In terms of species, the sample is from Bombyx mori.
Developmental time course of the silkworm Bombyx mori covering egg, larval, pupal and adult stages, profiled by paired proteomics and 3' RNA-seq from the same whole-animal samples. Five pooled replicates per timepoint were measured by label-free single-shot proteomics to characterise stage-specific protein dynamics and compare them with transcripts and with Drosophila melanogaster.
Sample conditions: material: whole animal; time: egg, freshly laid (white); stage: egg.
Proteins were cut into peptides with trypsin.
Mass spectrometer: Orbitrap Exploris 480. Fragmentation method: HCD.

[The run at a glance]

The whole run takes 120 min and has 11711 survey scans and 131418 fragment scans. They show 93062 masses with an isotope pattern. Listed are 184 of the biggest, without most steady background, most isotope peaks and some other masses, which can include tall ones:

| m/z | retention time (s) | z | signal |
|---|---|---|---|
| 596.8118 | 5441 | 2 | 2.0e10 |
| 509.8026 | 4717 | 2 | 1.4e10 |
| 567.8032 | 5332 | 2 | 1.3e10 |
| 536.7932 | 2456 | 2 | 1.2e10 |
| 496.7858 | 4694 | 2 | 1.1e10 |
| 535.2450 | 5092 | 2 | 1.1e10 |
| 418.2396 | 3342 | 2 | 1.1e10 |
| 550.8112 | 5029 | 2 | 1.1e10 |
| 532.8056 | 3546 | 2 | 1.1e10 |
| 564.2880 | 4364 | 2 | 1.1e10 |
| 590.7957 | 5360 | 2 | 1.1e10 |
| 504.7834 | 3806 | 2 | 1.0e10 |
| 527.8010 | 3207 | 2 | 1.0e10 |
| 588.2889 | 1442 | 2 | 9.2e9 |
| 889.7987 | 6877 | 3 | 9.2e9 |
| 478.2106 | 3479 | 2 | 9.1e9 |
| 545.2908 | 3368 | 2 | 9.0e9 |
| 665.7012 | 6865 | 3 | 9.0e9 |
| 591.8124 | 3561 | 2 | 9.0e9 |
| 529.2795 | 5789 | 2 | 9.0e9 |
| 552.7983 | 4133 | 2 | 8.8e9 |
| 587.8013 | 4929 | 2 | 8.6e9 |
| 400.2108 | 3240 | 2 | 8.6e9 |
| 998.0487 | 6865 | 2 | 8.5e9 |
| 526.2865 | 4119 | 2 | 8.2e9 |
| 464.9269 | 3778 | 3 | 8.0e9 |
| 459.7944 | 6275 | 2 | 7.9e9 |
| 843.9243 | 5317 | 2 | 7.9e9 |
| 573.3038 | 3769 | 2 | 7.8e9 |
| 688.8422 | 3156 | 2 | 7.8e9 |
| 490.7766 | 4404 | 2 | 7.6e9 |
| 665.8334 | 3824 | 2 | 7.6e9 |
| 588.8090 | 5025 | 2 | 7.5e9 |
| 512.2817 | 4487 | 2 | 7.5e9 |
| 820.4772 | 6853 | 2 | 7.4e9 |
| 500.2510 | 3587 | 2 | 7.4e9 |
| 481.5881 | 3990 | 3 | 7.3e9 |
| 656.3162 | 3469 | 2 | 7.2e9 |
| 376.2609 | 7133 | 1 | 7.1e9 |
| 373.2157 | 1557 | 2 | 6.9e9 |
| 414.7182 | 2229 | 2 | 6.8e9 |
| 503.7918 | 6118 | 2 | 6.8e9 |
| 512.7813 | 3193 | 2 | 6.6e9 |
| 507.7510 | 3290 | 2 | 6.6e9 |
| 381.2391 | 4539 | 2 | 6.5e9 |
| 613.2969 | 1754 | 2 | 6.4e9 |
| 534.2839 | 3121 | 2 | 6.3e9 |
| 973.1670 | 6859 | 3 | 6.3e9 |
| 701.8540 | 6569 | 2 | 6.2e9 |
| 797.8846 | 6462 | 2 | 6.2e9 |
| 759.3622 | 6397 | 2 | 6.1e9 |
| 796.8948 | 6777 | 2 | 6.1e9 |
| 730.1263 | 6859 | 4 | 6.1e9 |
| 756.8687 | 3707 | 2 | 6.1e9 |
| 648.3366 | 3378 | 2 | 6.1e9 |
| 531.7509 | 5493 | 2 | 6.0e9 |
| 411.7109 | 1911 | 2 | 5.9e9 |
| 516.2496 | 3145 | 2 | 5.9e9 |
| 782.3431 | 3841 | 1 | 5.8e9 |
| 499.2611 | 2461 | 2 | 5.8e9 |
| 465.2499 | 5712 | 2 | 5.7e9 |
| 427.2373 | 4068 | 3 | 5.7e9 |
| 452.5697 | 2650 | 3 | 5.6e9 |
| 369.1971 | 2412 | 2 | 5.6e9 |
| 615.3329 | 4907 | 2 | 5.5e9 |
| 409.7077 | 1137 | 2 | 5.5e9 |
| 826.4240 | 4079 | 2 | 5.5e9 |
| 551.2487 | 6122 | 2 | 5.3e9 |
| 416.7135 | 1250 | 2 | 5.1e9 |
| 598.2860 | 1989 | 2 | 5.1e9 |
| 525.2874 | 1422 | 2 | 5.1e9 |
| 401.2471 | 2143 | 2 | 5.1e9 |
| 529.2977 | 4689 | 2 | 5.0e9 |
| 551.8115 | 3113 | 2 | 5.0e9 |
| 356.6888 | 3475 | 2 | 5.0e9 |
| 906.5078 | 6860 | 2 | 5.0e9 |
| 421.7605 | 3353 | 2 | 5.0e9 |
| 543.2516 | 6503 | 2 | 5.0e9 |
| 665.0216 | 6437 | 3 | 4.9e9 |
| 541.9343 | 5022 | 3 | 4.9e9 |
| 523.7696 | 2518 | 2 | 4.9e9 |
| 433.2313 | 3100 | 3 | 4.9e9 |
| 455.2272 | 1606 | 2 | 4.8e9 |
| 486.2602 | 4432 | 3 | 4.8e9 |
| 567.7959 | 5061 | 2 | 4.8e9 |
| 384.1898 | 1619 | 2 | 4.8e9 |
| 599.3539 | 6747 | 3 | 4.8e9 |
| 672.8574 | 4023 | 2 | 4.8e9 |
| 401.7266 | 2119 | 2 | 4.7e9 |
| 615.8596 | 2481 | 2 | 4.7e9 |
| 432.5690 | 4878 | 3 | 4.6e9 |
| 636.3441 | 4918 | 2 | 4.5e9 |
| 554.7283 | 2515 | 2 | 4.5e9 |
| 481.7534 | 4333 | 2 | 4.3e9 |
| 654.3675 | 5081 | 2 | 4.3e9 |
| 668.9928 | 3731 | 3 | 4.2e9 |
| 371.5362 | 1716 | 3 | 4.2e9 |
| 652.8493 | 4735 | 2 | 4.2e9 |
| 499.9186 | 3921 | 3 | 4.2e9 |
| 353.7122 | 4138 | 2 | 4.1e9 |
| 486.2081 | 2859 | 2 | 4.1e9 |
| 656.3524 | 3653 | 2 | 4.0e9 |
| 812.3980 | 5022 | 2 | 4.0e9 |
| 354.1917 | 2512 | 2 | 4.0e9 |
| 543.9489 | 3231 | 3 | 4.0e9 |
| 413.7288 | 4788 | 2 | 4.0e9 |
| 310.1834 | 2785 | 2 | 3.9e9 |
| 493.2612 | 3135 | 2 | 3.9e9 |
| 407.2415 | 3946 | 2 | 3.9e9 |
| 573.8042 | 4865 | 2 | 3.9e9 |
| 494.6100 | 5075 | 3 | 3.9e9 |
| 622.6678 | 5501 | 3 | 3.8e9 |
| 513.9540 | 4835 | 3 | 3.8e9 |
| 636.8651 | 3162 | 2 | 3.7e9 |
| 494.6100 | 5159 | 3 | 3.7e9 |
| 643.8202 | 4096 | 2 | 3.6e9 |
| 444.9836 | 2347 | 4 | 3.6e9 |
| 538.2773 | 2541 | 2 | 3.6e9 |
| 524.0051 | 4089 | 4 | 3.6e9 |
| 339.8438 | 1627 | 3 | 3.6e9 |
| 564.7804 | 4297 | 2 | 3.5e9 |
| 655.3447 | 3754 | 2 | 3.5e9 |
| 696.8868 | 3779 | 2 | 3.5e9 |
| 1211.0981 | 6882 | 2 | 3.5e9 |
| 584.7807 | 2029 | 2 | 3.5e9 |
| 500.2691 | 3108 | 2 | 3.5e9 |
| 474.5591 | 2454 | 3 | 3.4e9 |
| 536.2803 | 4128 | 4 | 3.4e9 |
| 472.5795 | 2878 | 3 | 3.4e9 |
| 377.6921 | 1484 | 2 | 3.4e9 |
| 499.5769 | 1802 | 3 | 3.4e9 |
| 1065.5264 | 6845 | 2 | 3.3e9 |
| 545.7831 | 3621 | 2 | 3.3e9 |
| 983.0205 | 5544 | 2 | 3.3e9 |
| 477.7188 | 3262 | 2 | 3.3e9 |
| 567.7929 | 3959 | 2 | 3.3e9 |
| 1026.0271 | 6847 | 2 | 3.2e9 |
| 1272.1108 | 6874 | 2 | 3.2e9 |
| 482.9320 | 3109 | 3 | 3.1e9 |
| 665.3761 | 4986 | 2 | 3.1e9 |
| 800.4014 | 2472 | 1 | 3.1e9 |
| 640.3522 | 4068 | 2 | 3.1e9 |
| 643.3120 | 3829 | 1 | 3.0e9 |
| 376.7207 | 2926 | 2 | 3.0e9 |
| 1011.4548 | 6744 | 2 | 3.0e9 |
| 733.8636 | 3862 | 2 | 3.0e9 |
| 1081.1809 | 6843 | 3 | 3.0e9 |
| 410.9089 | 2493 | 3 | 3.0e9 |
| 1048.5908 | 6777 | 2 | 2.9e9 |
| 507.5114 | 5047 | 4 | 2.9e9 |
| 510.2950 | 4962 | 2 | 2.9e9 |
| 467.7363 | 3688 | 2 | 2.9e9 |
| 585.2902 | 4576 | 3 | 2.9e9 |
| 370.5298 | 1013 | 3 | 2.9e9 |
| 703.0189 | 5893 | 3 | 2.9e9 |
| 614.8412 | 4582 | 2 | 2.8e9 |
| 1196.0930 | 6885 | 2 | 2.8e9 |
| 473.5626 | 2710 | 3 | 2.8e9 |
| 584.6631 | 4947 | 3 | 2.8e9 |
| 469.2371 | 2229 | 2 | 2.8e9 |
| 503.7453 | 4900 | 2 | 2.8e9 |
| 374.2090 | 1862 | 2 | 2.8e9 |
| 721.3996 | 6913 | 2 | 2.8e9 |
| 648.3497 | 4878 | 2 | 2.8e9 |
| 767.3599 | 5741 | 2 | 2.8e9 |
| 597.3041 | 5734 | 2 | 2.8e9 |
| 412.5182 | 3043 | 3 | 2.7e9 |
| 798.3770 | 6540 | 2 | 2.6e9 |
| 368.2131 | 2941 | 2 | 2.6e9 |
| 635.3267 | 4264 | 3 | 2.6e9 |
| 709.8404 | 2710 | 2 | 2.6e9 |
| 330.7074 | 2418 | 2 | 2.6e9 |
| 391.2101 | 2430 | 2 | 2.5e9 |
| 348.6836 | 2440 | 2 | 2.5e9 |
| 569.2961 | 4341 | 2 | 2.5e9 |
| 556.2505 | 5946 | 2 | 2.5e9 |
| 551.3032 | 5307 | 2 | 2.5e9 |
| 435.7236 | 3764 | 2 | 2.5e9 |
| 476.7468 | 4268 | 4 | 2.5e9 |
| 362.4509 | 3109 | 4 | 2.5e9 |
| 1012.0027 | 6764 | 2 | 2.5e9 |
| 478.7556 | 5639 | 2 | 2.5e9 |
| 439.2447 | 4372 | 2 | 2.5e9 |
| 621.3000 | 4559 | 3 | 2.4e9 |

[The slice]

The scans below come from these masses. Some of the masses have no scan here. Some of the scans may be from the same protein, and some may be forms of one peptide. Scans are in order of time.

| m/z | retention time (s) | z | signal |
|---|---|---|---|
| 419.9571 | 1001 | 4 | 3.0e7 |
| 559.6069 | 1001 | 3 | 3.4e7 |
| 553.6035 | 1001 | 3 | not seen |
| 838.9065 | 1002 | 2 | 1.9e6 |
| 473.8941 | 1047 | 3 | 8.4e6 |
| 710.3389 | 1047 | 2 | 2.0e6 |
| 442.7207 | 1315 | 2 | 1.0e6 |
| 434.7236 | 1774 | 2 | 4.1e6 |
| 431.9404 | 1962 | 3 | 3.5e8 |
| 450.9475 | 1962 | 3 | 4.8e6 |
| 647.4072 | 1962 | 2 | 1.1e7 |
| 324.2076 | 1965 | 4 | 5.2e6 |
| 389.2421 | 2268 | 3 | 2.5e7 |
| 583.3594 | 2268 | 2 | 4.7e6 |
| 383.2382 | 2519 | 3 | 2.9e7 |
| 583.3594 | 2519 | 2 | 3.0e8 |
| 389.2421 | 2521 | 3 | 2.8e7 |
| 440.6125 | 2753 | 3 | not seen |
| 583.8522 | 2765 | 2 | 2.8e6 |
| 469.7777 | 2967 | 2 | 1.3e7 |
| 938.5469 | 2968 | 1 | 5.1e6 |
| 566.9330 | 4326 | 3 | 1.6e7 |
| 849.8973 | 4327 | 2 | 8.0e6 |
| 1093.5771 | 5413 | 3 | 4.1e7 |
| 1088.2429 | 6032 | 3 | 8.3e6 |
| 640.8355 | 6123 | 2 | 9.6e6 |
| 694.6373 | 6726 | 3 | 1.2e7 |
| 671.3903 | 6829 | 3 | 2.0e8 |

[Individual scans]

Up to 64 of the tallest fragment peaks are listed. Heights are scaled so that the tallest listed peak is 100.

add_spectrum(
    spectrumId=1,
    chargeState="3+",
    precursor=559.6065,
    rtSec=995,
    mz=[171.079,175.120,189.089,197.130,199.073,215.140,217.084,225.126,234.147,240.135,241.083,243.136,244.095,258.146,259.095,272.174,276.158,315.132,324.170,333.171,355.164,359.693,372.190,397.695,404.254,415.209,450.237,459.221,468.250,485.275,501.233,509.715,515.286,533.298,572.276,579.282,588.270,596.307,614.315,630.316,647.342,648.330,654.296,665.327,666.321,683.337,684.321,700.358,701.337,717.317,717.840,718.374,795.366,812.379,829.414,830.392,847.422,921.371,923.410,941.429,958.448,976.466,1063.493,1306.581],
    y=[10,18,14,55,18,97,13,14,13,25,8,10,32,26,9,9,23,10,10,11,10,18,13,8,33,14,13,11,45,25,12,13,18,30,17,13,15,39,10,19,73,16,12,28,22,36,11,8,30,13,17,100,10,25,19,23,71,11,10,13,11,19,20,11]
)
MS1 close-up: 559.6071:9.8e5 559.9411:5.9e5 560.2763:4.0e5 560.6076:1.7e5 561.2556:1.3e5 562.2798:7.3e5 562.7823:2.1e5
Proposed peptides:
1. EIKDQSEEANEKEK - 99%
Source protein: Heat shock protein hsp20.4 (Hsp20.4, Q9GSB6)
Explained peaks:
- int. SE-28, 189.089
- int. SE-18, 199.073
- a2, 215.140
- int. SE, 217.084
- b2-18, 225.126
- int. EE-18, 241.083
- b2, 243.136
- int. DQ, 244.095
- y2-18, 258.146
- int. EE, 259.095
- y2, 276.158
- int. EAN, 315.132
- y5(2+), 324.170
- y6(2+), 359.693
- int. KDQ, 372.190
- y3, 404.254
- y7-18(2+), 415.209
- int. KDQS, 459.221
- b4-18, 468.250
- int. IKDQ, 485.275
- int. NEKE, 501.233
- y4-18, 515.286
- y4, 533.298
- b5-18, 596.307
- b5, 614.315
- y5-17, 630.316
- y5, 647.342
- b6-18, 683.337
- b6-17, 684.321
- y6-18, 700.358
- b6, 701.337
- y12(2+), 717.840
- y6, 718.374
- b7-18, 812.379
- y7-18, 829.414
- b7, 830.392
- y7, 847.422
- b8-18, 941.429
- y8-18, 958.448
- y8, 976.466
- y9, 1063.493
- y11, 1306.581

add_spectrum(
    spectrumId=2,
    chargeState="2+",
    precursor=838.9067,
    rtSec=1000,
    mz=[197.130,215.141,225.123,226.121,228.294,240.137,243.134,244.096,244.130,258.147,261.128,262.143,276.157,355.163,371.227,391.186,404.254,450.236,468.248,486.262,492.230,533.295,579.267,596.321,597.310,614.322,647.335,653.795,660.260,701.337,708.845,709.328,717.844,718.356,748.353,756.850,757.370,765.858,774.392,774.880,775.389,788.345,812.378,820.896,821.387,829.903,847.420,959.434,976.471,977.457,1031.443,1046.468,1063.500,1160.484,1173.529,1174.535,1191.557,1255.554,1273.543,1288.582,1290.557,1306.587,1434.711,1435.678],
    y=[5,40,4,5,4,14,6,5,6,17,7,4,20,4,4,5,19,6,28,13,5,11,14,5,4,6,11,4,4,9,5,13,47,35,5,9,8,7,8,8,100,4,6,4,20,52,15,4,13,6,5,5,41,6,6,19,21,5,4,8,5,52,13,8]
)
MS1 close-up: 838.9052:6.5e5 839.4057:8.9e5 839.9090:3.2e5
Same neutral mass as scan 1, in a different charge state and at about the same time. Recurring here: scan 1's y3, y4, y5, y7, y8, y9, y11 and y12(2+).
Proposed peptides:
1. EIKDQSEEANEKEK - 99%
Source protein: Heat shock protein hsp20.4 (Hsp20.4, Q9GSB6)
Explained peaks:
- a2, 215.141
- b2-18, 225.123
- b2, 243.134
- int. DQ, 244.096
- int. KD, 244.130
- y2-18, 258.147
- y2, 276.157
- b3, 371.227
- y3, 404.254
- b4-18, 468.248
- b4, 486.262
- y4, 533.295
- b5, 614.322
- y5, 647.335
- y11(2+), 653.795
- b6, 701.337
- y12-18(2+), 708.845
- y12-17(2+), 709.328
- y12(2+), 717.844
- b13-18(2+), 756.850
- b13(2+), 765.858
- y13(2+), 774.392
- b7-18, 812.378
- precursor-18(2+), 829.903
- y7, 847.420
- b8, 959.434
- y8, 976.471
- y9-17, 1046.468
- y9, 1063.500
- y10-18, 1173.529
- y10-17, 1174.535
- y10, 1191.557
- b11-18, 1255.554
- b11, 1273.543
- y11-18, 1288.582
- y11, 1306.587

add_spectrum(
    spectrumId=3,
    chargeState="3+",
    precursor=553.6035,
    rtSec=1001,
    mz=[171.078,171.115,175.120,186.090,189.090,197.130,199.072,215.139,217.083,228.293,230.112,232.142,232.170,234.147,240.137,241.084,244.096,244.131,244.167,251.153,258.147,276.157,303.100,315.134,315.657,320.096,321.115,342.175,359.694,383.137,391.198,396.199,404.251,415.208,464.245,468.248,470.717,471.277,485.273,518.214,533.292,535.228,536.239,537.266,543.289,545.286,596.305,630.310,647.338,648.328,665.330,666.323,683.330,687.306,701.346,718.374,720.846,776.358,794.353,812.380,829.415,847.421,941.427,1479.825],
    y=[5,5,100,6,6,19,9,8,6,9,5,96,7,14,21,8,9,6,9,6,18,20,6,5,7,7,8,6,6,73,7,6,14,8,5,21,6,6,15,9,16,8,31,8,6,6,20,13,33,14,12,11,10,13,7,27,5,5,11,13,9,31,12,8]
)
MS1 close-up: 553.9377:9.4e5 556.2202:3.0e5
Compared with scan 1, the neutral mass is about 18.01 Da lighter. Recurring here: that scan's y2, y3, y4, y5, y6, y6(2+) and y7. Moved by the same mass: scan 1's b5 to 596.305, b6 to 683.330, b7 to 812.380.
Proposed peptides:
1. (-18.01)-EIKDQSEEANEKEK - 75%
2. other - 25%
Source protein: Heat shock protein hsp20.4 (Hsp20.4, Q9GSB6), if the peptide is right
Explained peaks:
- a2, 197.130
- y2-18, 258.147
- y2, 276.157
- y5-17(2+), 315.657
- b6(2+), 342.175
- y6(2+), 359.694
- y3, 404.251
- y7-18(2+), 415.208
- b4, 468.248
- int. IKDQ, 485.273
- y4, 533.292
- b5, 596.305
- y5-17, 630.310
- y5, 647.338
- b6-18, 665.330
- b6, 683.330
- y6-17, 701.346
- y6, 718.374
- b7, 812.380
- y7-18, 829.415
- y7, 847.421
- b8, 941.427

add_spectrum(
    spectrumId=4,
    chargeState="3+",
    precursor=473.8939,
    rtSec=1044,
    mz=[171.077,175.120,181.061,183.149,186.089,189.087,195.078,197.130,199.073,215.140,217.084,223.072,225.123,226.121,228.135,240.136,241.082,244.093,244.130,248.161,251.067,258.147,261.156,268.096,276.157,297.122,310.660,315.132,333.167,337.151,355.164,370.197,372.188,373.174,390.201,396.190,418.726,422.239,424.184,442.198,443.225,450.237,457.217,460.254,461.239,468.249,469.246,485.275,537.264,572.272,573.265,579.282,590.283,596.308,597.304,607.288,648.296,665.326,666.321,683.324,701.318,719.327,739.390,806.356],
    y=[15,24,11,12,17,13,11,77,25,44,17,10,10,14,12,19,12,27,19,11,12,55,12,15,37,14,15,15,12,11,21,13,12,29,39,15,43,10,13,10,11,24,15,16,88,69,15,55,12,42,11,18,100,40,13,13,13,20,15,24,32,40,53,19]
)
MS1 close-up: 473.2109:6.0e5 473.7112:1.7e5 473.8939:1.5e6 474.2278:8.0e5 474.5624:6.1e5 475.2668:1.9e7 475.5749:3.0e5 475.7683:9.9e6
Against scan 1, this peptide measures about 257.14 Da lighter. The peaks in common include that scan's y2. Moved by the same mass: that scan's y5 to 390.201 (y3 here), y6 to 461.239 (y4 here), y7 to 590.283 (y5 here), y8 to 719.327 (y6 here), y9 to 806.356 (y7 here).
Proposed peptides:
1. EIKDQSEEANEK - 99%
Source protein: Heat shock protein hsp20.4 (Hsp20.4, Q9GSB6)
Explained peaks:
- int. AN, 186.089
- int. SE-28, 189.087
- int. SE-18, 199.073
- a2, 215.140
- int. SE, 217.084
- b2-18, 225.123
- int. DQ, 244.093
- int. KD, 244.130
- y2-18, 258.147
- y2, 276.157
- int. EAN-18, 297.122
- int. EAN, 315.132
- y3-18, 372.188
- y3-17, 373.174
- y3, 390.201
- y4-18, 443.225
- y4, 461.239
- b4-18, 468.249
- int. IKDQ, 485.275
- y5-18, 572.272
- y5, 590.283
- b5-18, 596.308
- y6-18, 701.318
- y6, 719.327
- y7, 806.356

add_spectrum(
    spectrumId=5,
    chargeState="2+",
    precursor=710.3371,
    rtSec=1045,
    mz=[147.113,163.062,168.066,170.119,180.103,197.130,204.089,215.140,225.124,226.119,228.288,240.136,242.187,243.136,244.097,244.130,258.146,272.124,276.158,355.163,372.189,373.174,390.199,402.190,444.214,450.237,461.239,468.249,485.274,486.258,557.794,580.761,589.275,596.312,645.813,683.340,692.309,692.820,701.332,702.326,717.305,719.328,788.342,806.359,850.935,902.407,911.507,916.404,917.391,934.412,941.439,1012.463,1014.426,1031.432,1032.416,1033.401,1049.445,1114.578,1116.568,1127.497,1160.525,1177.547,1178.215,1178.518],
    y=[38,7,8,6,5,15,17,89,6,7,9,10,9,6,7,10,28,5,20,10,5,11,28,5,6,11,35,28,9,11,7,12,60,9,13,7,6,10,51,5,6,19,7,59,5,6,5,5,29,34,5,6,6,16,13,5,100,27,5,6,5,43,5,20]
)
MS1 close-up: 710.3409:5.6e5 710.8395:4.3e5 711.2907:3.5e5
Same neutral mass as scan 4, in a different charge state and at about the same time. Shared peaks include that scan's y2, y3, y4, y6 and y7.
Proposed peptides:
1. EIKDQSEEANEK - 99%
Source protein: Heat shock protein hsp20.4 (Hsp20.4, Q9GSB6)
Explained peaks:
- y1, 147.113
- a2, 215.140
- b2-18, 225.124
- int. IK, 242.187
- b2, 243.136
- int. DQ, 244.097
- int. KD, 244.130
- y2-18, 258.146
- y2, 276.158
- y3-18, 372.189
- y3-17, 373.174
- y3, 390.199
- y4-17, 444.214
- y4, 461.239
- b4-18, 468.249
- int. IKDQ, 485.274
- b4, 486.258
- y10-17(2+), 580.761
- y10(2+), 589.275
- b5-18, 596.312
- y11(2+), 645.813
- b6-18, 683.340
- precursor-18(2+), 701.332
- y6, 719.328
- y7-18, 788.342
- y7, 806.359
- y8-18, 916.404
- y8-17, 917.391
- y8, 934.412
- b8-18, 941.439
- b9-18, 1012.463
- y9-18, 1031.432
- y9-17, 1032.416
- y9, 1049.445
- b10-17, 1127.497
- y10-17, 1160.525
- y10, 1177.547

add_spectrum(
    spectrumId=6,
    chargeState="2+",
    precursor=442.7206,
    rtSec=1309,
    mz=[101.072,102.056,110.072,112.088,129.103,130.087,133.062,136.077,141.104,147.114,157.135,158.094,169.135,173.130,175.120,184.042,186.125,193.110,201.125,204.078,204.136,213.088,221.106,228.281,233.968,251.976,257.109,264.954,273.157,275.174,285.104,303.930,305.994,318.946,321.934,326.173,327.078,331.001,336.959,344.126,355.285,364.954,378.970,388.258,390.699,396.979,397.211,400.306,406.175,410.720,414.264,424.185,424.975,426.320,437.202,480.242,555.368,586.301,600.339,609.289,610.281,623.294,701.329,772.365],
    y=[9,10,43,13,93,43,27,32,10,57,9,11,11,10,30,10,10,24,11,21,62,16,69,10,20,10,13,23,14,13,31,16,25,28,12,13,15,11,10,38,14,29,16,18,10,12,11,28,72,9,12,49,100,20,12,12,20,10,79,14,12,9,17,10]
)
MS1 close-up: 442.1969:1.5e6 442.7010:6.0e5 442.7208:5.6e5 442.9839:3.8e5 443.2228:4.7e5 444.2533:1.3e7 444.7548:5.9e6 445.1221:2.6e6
Proposed peptides:
1. M(+15.99)HPDLAGK - 99%
Source protein: Polyadenylate-binding protein (PAbp, Q0N2S4)
Explained peaks:
- imm. H, 110.072
- y1-18, 129.103
- y1-17, 130.087
- y1, 147.114
- y2-18, 186.125
- y2, 204.136
- b2-64, 221.106
- a2, 257.109
- y3, 275.174
- b2, 285.104
- int. PDL, 326.173
- y4, 388.258
- int. PDLA, 397.211
- precursor-64(2+), 410.720
- y6, 600.339

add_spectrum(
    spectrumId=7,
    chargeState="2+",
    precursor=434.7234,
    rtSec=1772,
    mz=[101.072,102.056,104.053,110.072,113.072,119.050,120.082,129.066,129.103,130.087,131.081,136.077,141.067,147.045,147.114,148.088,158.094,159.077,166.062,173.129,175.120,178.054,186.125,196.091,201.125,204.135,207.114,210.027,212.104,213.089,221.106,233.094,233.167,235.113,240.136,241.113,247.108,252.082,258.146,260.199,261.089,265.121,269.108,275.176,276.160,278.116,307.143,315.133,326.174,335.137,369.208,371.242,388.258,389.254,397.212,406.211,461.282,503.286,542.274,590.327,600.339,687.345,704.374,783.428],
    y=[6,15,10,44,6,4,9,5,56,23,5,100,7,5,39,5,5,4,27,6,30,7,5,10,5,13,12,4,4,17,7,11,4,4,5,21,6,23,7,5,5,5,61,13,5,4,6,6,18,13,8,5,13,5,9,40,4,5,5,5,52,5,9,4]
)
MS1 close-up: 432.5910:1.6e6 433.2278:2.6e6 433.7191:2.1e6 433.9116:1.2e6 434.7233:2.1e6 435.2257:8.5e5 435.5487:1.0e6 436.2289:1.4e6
Compared with scan 6, the neutral mass is about 15.99 Da lighter. The peaks in common include that scan's y1, y2, y3, y4 and y6. Moved by the same mass: that scan's b2 to 269.108.
Proposed peptides:
1. MHPDLAGK - 99%
Source protein: Polyadenylate-binding protein (PAbp, Q0N2S4)
Explained peaks:
- imm. M, 104.053
- imm. H, 110.072
- y1-18, 129.103
- y1-17, 130.087
- y1, 147.114
- y2-18, 186.125
- y2, 204.135
- a2, 241.113
- y3-17, 258.146
- b2, 269.108
- y3, 275.176
- int. PDL, 326.174
- y4, 388.258
- int. PDLA, 397.212
- y5, 503.286
- y6, 600.339

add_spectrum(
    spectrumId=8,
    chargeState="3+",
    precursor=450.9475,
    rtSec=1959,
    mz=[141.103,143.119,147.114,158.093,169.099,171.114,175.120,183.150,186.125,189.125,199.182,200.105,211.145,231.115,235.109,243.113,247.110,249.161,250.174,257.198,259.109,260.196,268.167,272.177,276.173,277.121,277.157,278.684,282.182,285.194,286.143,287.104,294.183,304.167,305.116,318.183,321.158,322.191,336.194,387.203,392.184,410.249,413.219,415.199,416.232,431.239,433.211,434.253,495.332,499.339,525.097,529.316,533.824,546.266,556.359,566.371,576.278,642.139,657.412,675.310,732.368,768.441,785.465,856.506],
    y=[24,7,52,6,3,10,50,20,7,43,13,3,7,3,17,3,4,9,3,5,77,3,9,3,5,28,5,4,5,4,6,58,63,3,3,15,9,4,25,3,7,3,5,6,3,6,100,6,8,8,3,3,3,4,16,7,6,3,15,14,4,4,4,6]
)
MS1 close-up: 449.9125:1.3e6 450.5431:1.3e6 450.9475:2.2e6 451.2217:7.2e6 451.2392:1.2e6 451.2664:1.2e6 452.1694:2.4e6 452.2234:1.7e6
Proposed peptides:
1. K(+57.02)VPIAQTGPVRK - 85%
2. other - 15%
Source protein: Heat shock protein hsp20.4 (Hsp20.4, Q9GSB6)
Explained peaks:
- y1, 147.114
- y4(2+), 250.174
- a2, 257.198
- b2-17, 268.167
- y5(2+), 278.684
- b2, 285.194
- b4, 495.332
- y4, 499.339
- y10(2+), 533.824
- y5, 556.359
- b5, 566.371
- y6, 657.412
- y7-17, 768.441
- y7, 785.465
- y8, 856.506

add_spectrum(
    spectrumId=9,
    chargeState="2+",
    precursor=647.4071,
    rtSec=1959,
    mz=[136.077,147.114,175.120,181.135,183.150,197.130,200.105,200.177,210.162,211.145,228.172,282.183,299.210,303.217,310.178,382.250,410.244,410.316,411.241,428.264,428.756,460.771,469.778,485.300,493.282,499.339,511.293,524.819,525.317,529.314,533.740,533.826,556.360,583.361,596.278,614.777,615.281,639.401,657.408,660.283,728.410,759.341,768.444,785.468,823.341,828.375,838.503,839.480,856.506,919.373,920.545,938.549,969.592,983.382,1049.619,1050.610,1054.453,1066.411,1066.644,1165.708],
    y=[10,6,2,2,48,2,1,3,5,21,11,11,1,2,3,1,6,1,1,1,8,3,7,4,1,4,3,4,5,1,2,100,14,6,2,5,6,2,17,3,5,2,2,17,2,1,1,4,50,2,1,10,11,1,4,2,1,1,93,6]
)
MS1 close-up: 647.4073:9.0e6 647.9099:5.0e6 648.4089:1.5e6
Relative to scan 8, this peptide measures about 57.02 Da lighter. Shared peaks include that scan's y1, y4, y5, y6, y7, y8 and y10(2+). Moved by the same mass: that scan's b2 to 228.172.
Proposed peptides:
1. KVPIAQTGPVRK - 99%
Source protein: Heat shock protein hsp20.4 (Hsp20.4, Q9GSB6)
Explained peaks:
- y1, 147.114
- int. VP, 197.130
- int. AQ, 200.105
- a2, 200.177
- b2-18, 210.162
- b2-17, 211.145
- b2, 228.172
- int. PIA, 282.183
- y2, 303.217
- int. PIAQ, 410.244
- y8(2+), 428.756
- y9(2+), 485.300
- y4, 499.339
- int. PIAQT, 511.293
- y10-18(2+), 524.819
- y10-17(2+), 525.317
- y10(2+), 533.826
- y5, 556.360
- y11(2+), 583.361
- y6-18, 639.401
- y6, 657.408
- y7-17, 768.444
- y7, 785.468
- y8-18, 838.503
- y8-17, 839.480
- y8, 856.506
- y9, 969.592
- y10-17, 1049.619
- y10, 1066.644
- y11, 1165.708

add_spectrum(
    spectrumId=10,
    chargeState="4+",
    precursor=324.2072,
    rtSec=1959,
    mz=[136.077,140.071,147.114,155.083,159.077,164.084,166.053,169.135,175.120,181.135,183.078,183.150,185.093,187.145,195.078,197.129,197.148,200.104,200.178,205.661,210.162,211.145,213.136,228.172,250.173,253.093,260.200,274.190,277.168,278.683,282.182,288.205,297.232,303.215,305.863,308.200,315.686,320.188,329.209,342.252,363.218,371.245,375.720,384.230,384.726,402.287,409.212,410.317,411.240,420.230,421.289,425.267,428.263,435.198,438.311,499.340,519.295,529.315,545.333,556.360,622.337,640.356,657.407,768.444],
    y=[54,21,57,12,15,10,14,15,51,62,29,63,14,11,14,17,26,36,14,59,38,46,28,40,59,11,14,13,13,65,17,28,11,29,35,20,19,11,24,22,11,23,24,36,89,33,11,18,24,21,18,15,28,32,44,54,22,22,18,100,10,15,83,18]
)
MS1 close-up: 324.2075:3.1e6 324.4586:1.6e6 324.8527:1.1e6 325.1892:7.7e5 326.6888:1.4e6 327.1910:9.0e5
The same neutral mass as scan 9, at another charge and at about the same time. Recurring here: that scan's b2, y1, y2, y4, y5 and y6.
Proposed peptides:
1. KVPIAQTGPVRK - 99%
Source protein: Heat shock protein hsp20.4 (Hsp20.4, Q9GSB6)
Explained peaks:
- y1, 147.114
- int. GP, 155.083
- int. TG, 159.077
- int. VP-28, 169.135
- int. VP, 197.129
- int. AQ, 200.104
- a2, 200.178
- b2-18, 210.162
- b2-17, 211.145
- b2, 228.172
- y4(2+), 250.173
- y5(2+), 278.683
- int. PIA, 282.182
- a3, 297.232
- y2, 303.215
- b3-17, 308.200
- y6(2+), 329.209
- y7-18(2+), 384.230
- y7-17(2+), 384.726
- y3, 402.287
- a4, 410.317
- b4-17, 421.289
- b4, 438.311
- y4, 499.340
- y5, 556.360
- y6, 657.407
- y7-17, 768.444

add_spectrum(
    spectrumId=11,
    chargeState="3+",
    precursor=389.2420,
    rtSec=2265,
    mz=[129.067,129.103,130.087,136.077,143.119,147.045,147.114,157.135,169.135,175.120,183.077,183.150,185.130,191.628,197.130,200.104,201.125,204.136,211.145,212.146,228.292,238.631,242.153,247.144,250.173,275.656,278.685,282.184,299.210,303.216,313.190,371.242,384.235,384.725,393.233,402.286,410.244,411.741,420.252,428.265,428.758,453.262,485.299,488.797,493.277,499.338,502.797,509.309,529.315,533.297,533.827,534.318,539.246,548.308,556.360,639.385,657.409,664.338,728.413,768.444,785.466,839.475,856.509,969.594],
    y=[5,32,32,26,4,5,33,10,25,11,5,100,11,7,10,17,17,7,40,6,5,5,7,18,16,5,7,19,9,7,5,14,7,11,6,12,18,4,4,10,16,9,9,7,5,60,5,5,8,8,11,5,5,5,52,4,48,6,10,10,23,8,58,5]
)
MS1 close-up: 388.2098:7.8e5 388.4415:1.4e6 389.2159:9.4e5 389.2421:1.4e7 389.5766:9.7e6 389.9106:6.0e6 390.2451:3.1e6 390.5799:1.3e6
Compared with scan 9, the neutral mass is about 128.10 Da lighter. Shared peaks include that scan's y5, y6, y7, y8, y8(2+), y9, y9(2+) and y10(2+).
Proposed peptides:
1. VPIAQTGPVRK - 99%
Source protein: Heat shock protein hsp20.4 (Hsp20.4, Q9GSB6)
Explained peaks:
- y1-18, 129.103
- y1-17, 130.087
- y1, 147.114
- int. IA-28, 157.135
- a2, 169.135
- int. PI-28, 183.150
- int. IA, 185.130
- b2, 197.130
- int. AQ, 200.104
- int. PI, 211.145
- y4(2+), 250.173
- y5(2+), 278.685
- int. PIA, 282.184
- y2, 303.216
- int. IAQ, 313.190
- y7-18(2+), 384.235
- y7-17(2+), 384.725
- y7(2+), 393.233
- y3, 402.286
- int. PIAQ, 410.244
- y8(2+), 428.758
- y9(2+), 485.299
- y4, 499.338
- b5, 509.309
- y10(2+), 533.827
- y5, 556.360
- y6, 657.409
- y7-17, 768.444
- y7, 785.466
- y8-17, 839.475
- y8, 856.509
- y9, 969.594

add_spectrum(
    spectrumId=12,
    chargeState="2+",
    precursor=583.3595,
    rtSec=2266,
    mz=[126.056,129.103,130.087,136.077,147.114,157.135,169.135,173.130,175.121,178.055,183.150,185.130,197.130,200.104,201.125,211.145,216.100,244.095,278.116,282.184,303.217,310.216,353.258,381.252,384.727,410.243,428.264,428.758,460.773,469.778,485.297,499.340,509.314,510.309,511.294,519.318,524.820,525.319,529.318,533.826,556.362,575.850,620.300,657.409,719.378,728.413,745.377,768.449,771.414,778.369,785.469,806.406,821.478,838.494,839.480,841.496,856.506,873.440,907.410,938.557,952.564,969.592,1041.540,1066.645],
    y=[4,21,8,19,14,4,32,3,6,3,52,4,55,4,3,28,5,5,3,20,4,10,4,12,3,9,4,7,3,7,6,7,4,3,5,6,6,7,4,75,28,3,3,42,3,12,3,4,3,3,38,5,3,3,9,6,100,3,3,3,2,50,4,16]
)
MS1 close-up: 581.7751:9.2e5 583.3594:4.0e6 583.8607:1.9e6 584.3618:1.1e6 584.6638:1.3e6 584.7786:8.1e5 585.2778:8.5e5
Same neutral mass as scan 11, in a different charge state and at about the same time. The peaks in common include scan 11's y5, y6, y7, y8, y8(2+), y9, y9(2+) and y10(2+).
Proposed peptides:
1. VPIAQTGPVRK - 99%
Source protein: Heat shock protein hsp20.4 (Hsp20.4, Q9GSB6)
Explained peaks:
- y1-18, 129.103
- y1-17, 130.087
- y1, 147.114
- int. IA-28, 157.135
- a2, 169.135
- int. PI-28, 183.150
- int. IA, 185.130
- b2, 197.130
- int. AQ, 200.104
- int. PI, 211.145
- int. PIA, 282.184
- y2, 303.217
- b3, 310.216
- a4, 353.258
- b4, 381.252
- y7-17(2+), 384.727
- int. PIAQ, 410.243
- y8(2+), 428.758
- y9(2+), 485.297
- y4, 499.340
- b5, 509.314
- b10(2+), 510.309
- int. PIAQT, 511.294
- y10-18(2+), 524.820
- y10-18(2+) 13C, 525.319
- y10(2+), 533.826
- y5, 556.362
- y6, 657.409
- y7-17, 768.449
- y7, 785.469
- y8-18, 838.494
- y8-17, 839.480
- y8, 856.506
- y9-17, 952.564
- y9, 969.592
- y10, 1066.645

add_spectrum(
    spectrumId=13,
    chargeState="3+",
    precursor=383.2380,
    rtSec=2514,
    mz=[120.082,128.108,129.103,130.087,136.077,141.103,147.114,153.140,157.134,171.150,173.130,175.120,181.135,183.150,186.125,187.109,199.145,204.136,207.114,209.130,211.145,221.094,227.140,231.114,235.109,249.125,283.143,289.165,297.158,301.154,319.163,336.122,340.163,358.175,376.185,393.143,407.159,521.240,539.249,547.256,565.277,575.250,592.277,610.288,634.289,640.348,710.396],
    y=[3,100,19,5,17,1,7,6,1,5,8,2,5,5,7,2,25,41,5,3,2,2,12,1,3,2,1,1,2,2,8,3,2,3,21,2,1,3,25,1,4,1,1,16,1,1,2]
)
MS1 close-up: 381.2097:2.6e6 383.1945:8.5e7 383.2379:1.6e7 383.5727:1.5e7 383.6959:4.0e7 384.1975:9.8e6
Proposed peptides: no confident match

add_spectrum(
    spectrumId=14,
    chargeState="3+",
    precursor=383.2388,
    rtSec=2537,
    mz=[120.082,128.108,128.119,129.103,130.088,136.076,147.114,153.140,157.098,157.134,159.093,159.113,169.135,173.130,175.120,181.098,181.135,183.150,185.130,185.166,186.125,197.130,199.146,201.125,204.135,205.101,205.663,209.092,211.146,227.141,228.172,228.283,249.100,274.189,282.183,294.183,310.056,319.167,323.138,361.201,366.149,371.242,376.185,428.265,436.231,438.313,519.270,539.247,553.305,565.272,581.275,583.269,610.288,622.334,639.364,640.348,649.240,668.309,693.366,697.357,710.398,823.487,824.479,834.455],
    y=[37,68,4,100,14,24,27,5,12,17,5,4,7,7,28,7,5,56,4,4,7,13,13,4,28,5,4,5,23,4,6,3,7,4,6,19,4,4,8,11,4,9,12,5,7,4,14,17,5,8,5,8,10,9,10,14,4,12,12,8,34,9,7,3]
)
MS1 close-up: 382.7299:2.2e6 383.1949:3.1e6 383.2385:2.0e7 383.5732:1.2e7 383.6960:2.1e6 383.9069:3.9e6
Compared with scan 9, this peptide measures about 146.11 Da lighter. Shared peaks include that scan's b2. Moved by the same mass: that scan's y7 to 639.364 (y6 here), y8 to 710.398 (y7 here), y9 to 823.487 (y8 here).
Proposed peptides:
1. KVPIAQT(-18.01)GPVR - 85%
2. other - 15%
Source protein: Heat shock protein hsp20.4 (Hsp20.4, Q9GSB6)
Explained peaks:
- y1, 175.120
- y3(2+), 186.125
- b2-17, 211.146
- b2, 228.172
- y2, 274.189
- y3, 371.242
- y4, 428.265
- b4, 438.313
- y6-17, 622.334
- y6, 639.364
- y7-17, 693.366
- y7, 710.398
- y8, 823.487

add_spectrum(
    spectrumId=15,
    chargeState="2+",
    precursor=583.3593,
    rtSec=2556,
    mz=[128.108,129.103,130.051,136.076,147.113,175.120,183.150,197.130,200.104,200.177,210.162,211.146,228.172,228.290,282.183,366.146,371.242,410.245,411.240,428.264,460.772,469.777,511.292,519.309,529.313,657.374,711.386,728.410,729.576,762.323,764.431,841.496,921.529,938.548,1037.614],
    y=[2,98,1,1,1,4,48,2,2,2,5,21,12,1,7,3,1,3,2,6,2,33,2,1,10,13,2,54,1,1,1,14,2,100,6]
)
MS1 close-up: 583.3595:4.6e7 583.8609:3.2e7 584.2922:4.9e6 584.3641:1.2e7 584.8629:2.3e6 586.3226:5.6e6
Against scan 14, this peptide measures about 18.01 Da heavier. Shared peaks include that scan's b2, y1, y3 and y4. Moved by the same mass: that scan's y6 to 657.374, y7 to 728.410, y8 to 841.496.
Proposed peptides:
1. KVPIAQTGPVR - 99%
Source protein: Heat shock protein hsp20.4 (Hsp20.4, Q9GSB6)
Explained peaks:
- y1, 175.120
- int. VP, 197.130
- int. AQ, 200.104
- a2, 200.177
- b2-18, 210.162
- b2-17, 211.146
- b2, 228.172
- int. PIA, 282.183
- y3, 371.242
- int. PIAQ, 410.245
- y4-17, 411.240
- y4, 428.264
- y9-18(2+), 460.772
- y9(2+), 469.777
- int. PIAQT, 511.292
- y10(2+), 519.309
- y5, 529.313
- y6, 657.374
- y7-17, 711.386
- y7, 728.410
- y8, 841.496
- y9-17, 921.529
- y9, 938.548
- y10, 1037.614

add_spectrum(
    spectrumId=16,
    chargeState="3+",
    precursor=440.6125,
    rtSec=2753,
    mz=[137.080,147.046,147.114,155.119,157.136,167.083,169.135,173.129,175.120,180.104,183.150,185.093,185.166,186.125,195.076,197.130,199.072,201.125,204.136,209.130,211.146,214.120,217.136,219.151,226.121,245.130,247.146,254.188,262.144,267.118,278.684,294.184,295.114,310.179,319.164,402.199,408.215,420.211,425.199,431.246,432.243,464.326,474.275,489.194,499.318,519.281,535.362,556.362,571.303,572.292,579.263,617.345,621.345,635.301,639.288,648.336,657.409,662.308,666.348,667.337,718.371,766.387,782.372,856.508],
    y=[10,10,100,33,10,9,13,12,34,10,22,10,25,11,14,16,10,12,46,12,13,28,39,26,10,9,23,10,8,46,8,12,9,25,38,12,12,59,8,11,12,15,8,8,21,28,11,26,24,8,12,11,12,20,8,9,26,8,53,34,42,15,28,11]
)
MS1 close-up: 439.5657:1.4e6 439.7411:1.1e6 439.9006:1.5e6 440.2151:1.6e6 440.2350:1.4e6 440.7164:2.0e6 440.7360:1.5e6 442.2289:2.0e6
Compared with scan 10, the neutral mass is about 26.02 Da heavier. Recurring here: scan 10's y1, y5, y5(2+) and y6. Moved by the same mass: scan 10's b2 to 254.188, b4 to 464.326.
Proposed peptides:
1. (+26.02)-KVPIAQTGPVRK - 80%
2. other - 20%
Source protein: Heat shock protein hsp20.4 (Hsp20.4, Q9GSB6), if the peptide is right
Explained peaks:
- y1, 147.114
- b1, 155.119
- b2, 254.188
- y5(2+), 278.684
- b4, 464.326
- b5, 535.362
- y5, 556.362
- y6, 657.409
- y8, 856.508

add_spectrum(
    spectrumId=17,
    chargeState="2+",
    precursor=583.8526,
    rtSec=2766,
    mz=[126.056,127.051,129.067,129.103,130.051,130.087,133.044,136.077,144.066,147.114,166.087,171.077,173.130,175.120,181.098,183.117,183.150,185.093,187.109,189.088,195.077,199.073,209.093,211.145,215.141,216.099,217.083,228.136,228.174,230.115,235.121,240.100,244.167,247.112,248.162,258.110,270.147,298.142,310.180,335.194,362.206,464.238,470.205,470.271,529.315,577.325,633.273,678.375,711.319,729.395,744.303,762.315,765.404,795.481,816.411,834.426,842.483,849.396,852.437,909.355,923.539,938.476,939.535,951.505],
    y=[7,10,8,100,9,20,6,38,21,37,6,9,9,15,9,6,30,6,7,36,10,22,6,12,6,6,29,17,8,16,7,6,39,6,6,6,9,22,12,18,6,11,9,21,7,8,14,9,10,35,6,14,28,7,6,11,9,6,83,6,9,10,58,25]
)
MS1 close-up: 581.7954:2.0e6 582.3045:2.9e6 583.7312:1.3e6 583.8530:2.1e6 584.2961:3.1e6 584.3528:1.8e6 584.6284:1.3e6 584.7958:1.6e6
Compared with scan 15, this peptide measures about 0.99 Da heavier. The peaks in common include that scan's b2, y1 and y5. Shifted by that mass, divided by the ion's charge: that scan's y7 to 729.395, y8 to 842.483, y9 to 939.535, y9(2+) to 470.271.
Proposed peptides:
1. KVPIAQ(+0.98)TGPVR - 95%
Source protein: Heat shock protein hsp20.4 (Hsp20.4, Q9GSB6)
Explained peaks:
- y1, 175.120
- b2-17, 211.145
- b2, 228.174
- y9(2+), 470.271
- y5, 529.315
- y7, 729.395
- y8, 842.483
- y9, 939.535

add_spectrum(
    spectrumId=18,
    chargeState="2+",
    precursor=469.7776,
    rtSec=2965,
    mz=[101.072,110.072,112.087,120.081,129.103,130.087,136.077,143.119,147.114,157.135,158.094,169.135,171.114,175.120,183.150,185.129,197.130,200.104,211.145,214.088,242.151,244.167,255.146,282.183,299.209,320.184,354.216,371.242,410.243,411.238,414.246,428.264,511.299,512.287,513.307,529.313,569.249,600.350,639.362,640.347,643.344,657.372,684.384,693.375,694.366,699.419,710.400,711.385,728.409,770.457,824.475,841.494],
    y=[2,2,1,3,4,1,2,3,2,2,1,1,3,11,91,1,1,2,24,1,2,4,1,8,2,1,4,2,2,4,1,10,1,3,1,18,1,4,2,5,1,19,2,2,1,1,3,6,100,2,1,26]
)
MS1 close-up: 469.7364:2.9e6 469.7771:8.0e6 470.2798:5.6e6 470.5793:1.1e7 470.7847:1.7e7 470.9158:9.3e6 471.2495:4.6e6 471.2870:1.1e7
Against scan 15, the neutral mass is about 227.16 Da lighter. Shared peaks include scan 15's y1, y3, y4, y5, y6, y7 and y8.
Proposed peptides:
1. PIAQTGPVR - 99%
Source protein: Heat shock protein hsp20.4 (Hsp20.4, Q9GSB6)
Explained peaks:
- imm. Q, 101.072
- imm. R-17, 112.087
- int. IA-28, 157.135
- y1-17, 158.094
- int. PV-28, 169.135
- y1, 175.120
- a2, 183.150
- int. IA, 185.129
- int. PV, 197.130
- int. AQ, 200.104
- b2, 211.145
- b3, 282.183
- y6-18(2+), 320.184
- y3-17, 354.216
- y3, 371.242
- b4, 410.243
- y4-17, 411.238
- y4, 428.264
- y5-18, 511.299
- y5-17, 512.287
- y5, 529.313
- y6-18, 639.362
- y6-17, 640.347
- y6, 657.372
- y7-18, 710.400
- y7-17, 711.385
- y7, 728.409
- y8-17, 824.475
- y8, 841.494

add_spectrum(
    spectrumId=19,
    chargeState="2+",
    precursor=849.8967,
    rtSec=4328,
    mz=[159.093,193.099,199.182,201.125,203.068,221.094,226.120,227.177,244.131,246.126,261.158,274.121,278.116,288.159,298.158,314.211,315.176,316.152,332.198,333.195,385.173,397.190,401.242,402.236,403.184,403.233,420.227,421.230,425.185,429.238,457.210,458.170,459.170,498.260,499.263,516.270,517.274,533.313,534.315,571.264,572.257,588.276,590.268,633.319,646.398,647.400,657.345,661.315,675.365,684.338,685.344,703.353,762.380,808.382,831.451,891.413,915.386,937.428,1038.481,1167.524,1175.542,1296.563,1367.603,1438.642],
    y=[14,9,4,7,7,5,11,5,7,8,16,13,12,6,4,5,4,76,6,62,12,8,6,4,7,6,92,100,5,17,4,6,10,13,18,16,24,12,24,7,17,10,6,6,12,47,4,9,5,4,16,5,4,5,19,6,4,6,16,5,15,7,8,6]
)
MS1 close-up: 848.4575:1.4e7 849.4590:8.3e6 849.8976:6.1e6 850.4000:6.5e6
Proposed peptides:
1. GYGFVHFETEEAANK - 99%
Source protein: Polyadenylate-binding protein (PAbp, Q0N2S4)
Explained peaks:
- a2, 193.099
- b2, 221.094
- y2-17, 244.131
- y2, 261.158
- b3, 278.116
- y3, 332.198
- a4, 397.190
- y4, 403.233
- b4, 425.185
- y10(2+), 588.276
- a6, 633.319
- b6, 661.315
- b7, 808.382
- y8, 891.413
- b8, 937.428
- b9, 1038.481
- b10, 1167.524
- y10, 1175.542
- b11, 1296.563
- b12, 1367.603
- b13, 1438.642

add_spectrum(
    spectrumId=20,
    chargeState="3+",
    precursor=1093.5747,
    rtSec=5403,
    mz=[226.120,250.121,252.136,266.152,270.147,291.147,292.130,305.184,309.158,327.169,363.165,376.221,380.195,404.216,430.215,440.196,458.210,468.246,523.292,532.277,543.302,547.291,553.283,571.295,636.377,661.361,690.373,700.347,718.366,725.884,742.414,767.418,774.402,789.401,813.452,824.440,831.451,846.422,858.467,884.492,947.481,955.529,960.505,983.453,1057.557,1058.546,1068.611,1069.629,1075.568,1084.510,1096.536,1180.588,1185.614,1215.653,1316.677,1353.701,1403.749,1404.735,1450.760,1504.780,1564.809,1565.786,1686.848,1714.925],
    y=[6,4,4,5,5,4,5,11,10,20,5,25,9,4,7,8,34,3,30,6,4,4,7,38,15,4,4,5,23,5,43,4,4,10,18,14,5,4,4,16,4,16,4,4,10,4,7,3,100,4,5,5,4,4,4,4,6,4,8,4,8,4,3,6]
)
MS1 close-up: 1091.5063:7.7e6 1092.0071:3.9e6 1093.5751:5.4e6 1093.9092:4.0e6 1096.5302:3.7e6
Proposed peptides:
1. NPPAPQPAVHIQGQEPLTSTM(+15.99)LAAAPLQEQK - 90%
Source protein: Polyadenylate-binding protein (PAbp, Q0N2S4)
Explained peaks:
- int. PPA, 266.152
- b3-18, 291.147
- b3-17, 292.130
- b3, 309.158
- b4-17, 363.165
- b4, 380.195
- y3, 404.216
- int. QEPL, 468.246
- y4, 532.277
- y6, 742.414
- y7, 813.452
- y8, 884.492
- y9, 955.529
- y10, 1068.611
- y11, 1215.653
- y14, 1504.780
- b15, 1564.809
- y16, 1714.925

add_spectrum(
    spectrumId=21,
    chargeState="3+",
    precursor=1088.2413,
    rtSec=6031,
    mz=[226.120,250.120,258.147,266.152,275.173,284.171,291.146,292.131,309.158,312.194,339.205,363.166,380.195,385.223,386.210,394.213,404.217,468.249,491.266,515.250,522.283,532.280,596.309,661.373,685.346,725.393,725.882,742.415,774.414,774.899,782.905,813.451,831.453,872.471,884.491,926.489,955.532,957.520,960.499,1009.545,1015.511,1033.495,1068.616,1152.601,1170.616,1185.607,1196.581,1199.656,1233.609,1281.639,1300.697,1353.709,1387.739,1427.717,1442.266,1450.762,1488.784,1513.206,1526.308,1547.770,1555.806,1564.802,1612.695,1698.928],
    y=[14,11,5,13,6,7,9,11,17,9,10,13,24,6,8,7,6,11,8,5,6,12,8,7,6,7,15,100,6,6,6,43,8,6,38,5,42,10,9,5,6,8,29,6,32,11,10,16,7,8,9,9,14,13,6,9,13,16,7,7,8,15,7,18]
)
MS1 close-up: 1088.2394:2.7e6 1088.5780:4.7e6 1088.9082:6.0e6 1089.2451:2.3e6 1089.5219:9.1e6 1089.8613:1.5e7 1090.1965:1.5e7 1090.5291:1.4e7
Relative to scan 20, this peptide measures about 16.00 Da lighter. The peaks in common include that scan's b15, y3, y4, y6, y7, y8, y9 and y10. Shifted by that mass: scan 20's y11 to 1199.656, y14 to 1488.784, y16 to 1698.928.
Proposed peptides:
1. NPPAPQPAVHIQGQEPLTSTMLAAAPLQEQK - 99%
Source protein: Polyadenylate-binding protein (PAbp, Q0N2S4)
Explained peaks:
- int. PQ, 226.120
- y2-17, 258.147
- int. PPA, 266.152
- y2, 275.173
- b3-18, 291.146
- b3-17, 292.131
- b3, 309.158
- int. PLT, 312.194
- int. PLQ, 339.205
- b4-17, 363.166
- b4, 380.195
- y3-18, 386.210
- int. PAPQ, 394.213
- y3, 404.217
- int. QEPL, 468.249
- int. PPAPQ, 491.266
- y4-17, 515.250
- y4, 532.280
- int. PLQEQ, 596.309
- y6-17, 725.393
- y6, 742.415
- b15(2+), 782.905
- y7, 813.451
- b9, 872.471
- y8, 884.491
- y9, 955.532
- y10, 1068.616
- y11, 1199.656
- y12, 1300.697
- y13, 1387.739
- y27(2+), 1442.266
- y14, 1488.784
- y29(2+), 1526.308
- b15-17, 1547.770
- b15, 1564.802
- y16, 1698.928

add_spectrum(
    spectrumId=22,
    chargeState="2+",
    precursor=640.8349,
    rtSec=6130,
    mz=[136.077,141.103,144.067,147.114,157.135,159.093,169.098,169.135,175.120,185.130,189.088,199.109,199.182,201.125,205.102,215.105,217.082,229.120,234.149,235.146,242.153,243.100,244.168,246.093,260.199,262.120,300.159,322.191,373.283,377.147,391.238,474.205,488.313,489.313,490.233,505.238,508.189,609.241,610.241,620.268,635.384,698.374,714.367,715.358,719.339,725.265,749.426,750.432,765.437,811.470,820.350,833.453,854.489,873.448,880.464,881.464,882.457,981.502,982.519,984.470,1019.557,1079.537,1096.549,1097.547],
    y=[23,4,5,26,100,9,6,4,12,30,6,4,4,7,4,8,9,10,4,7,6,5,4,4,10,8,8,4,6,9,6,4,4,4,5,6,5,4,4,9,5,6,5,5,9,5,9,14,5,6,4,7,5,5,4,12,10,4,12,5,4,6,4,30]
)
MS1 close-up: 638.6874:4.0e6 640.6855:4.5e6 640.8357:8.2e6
Proposed peptides:
1. ALDTMNFDIIK - 99%
Source protein: Polyadenylate-binding protein (PAbp, Q0N2S4)
Explained peaks:
- y1, 147.114
- a2, 157.135
- b2, 185.130
- y2, 260.199
- b3, 300.159
- y3, 373.283
- int. NFD, 377.147
- y4, 488.313
- int. NFDI, 490.233
- int. MNFD, 508.189
- y5, 635.384
- y6, 749.426
- y7, 880.464
- y8, 981.502
- y9, 1096.549

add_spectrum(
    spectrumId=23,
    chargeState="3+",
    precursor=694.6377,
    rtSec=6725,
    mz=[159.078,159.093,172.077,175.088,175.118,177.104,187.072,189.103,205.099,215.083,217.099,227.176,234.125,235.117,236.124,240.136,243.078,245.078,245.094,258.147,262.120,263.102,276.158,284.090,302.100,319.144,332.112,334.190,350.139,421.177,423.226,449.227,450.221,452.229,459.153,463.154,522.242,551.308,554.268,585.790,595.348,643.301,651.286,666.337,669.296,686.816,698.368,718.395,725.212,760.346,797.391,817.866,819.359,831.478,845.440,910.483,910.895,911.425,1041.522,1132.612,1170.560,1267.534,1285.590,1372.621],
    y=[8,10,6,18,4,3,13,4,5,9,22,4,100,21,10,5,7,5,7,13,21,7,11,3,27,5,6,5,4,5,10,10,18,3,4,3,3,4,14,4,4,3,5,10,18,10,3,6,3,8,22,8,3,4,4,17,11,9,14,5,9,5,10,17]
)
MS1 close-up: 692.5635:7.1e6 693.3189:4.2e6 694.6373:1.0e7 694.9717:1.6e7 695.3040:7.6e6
Proposed peptides:
1. NFGEDFSDEMLKDMFEK - 99%
Source protein: Polyadenylate-binding protein (PAbp, Q0N2S4)
Explained peaks:
- int. GE-28, 159.078
- int. FG-28, 177.104
- int. GE, 187.072
- int. FG, 205.099
- a2, 234.125
- int. ED, 245.078
- b2-17, 245.094
- y2-18, 258.147
- b2, 262.120
- y2, 276.158
- int. GED-18, 284.090
- int. GED, 302.100
- b3, 319.144
- int. SDE, 332.112
- int. DFS, 350.139
- y3, 423.226
- int. SDEM, 463.154
- int. KDMF, 522.242
- y4, 554.268
- y9(2+), 585.790
- y10(2+), 643.301
- y5-18, 651.286
- y5, 669.296
- y11(2+), 686.816
- y12(2+), 760.346
- y6, 797.391
- y13(2+), 817.866
- y7, 910.483
- y15(2+), 910.895
- y8, 1041.522
- y9, 1170.560
- y10, 1285.590
- y11, 1372.621

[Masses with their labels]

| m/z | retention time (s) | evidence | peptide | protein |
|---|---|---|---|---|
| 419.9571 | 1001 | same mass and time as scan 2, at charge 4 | EIKDQSEEANEKEK | Hsp20.4 |
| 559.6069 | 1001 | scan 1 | EIKDQSEEANEKEK | Hsp20.4 |
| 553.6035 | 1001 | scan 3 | (-18.01)-EIKDQSEEANEKEK (uncertain) | Hsp20.4, if the peptide is right |
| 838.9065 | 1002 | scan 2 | EIKDQSEEANEKEK | Hsp20.4 |
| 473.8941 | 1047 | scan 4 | EIKDQSEEANEK | Hsp20.4 |
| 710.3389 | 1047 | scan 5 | EIKDQSEEANEK | Hsp20.4 |
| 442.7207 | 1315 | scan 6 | M(+15.99)HPDLAGK | PAbp |
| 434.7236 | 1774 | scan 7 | MHPDLAGK | PAbp |
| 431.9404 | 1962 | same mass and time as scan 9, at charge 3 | KVPIAQTGPVRK | Hsp20.4 |
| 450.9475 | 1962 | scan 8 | K(+57.02)VPIAQTGPVRK | Hsp20.4 |
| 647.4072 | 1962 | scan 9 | KVPIAQTGPVRK | Hsp20.4 |
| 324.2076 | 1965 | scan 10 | KVPIAQTGPVRK | Hsp20.4 |
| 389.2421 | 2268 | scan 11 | VPIAQTGPVRK | Hsp20.4 |
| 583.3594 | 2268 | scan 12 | VPIAQTGPVRK | Hsp20.4 |
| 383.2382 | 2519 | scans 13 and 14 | KVPIAQT(-18.01)GPVR | Hsp20.4 |
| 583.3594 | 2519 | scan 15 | KVPIAQTGPVR | Hsp20.4 |
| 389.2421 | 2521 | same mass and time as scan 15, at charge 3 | KVPIAQTGPVR | Hsp20.4 |
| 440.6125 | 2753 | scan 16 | (+26.02)-KVPIAQTGPVRK (uncertain) | Hsp20.4, if the peptide is right |
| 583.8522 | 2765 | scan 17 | KVPIAQ(+0.98)TGPVR | Hsp20.4 |
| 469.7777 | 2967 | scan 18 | PIAQTGPVR | Hsp20.4 |
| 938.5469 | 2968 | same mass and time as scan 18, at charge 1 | PIAQTGPVR | Hsp20.4 |
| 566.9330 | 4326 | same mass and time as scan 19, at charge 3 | GYGFVHFETEEAANK | PAbp |
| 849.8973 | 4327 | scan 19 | GYGFVHFETEEAANK | PAbp |
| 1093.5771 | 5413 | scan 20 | NPPAPQPAVHIQGQEPLTSTM(+15.99)LAAAPLQEQK | PAbp |
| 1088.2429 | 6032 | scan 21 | NPPAPQPAVHIQGQEPLTSTMLAAAPLQEQK | PAbp |
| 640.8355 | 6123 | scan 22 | ALDTMNFDIIK | PAbp |
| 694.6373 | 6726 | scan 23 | NFGEDFSDEMLKDMFEK | PAbp |
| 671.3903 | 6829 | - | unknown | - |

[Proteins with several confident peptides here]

- Scans 1, 2, 4, 5, 8, 9, 10, 11, 12, 14, 15, 17 and 18: 6 peptides of Heat shock protein hsp20.4 (Hsp20.4, Q9GSB6). These scans cover residues 156-181 of its 181 residues. Scans 3 and 16 may belong here too.
- Scans 6, 7, 19, 20, 21, 22 and 23: 5 peptides of Polyadenylate-binding protein (PAbp, Q0N2S4). These scans cover residues 59-69, 131-145, 189-205, 505-535 and 549-556 of its 603 residues.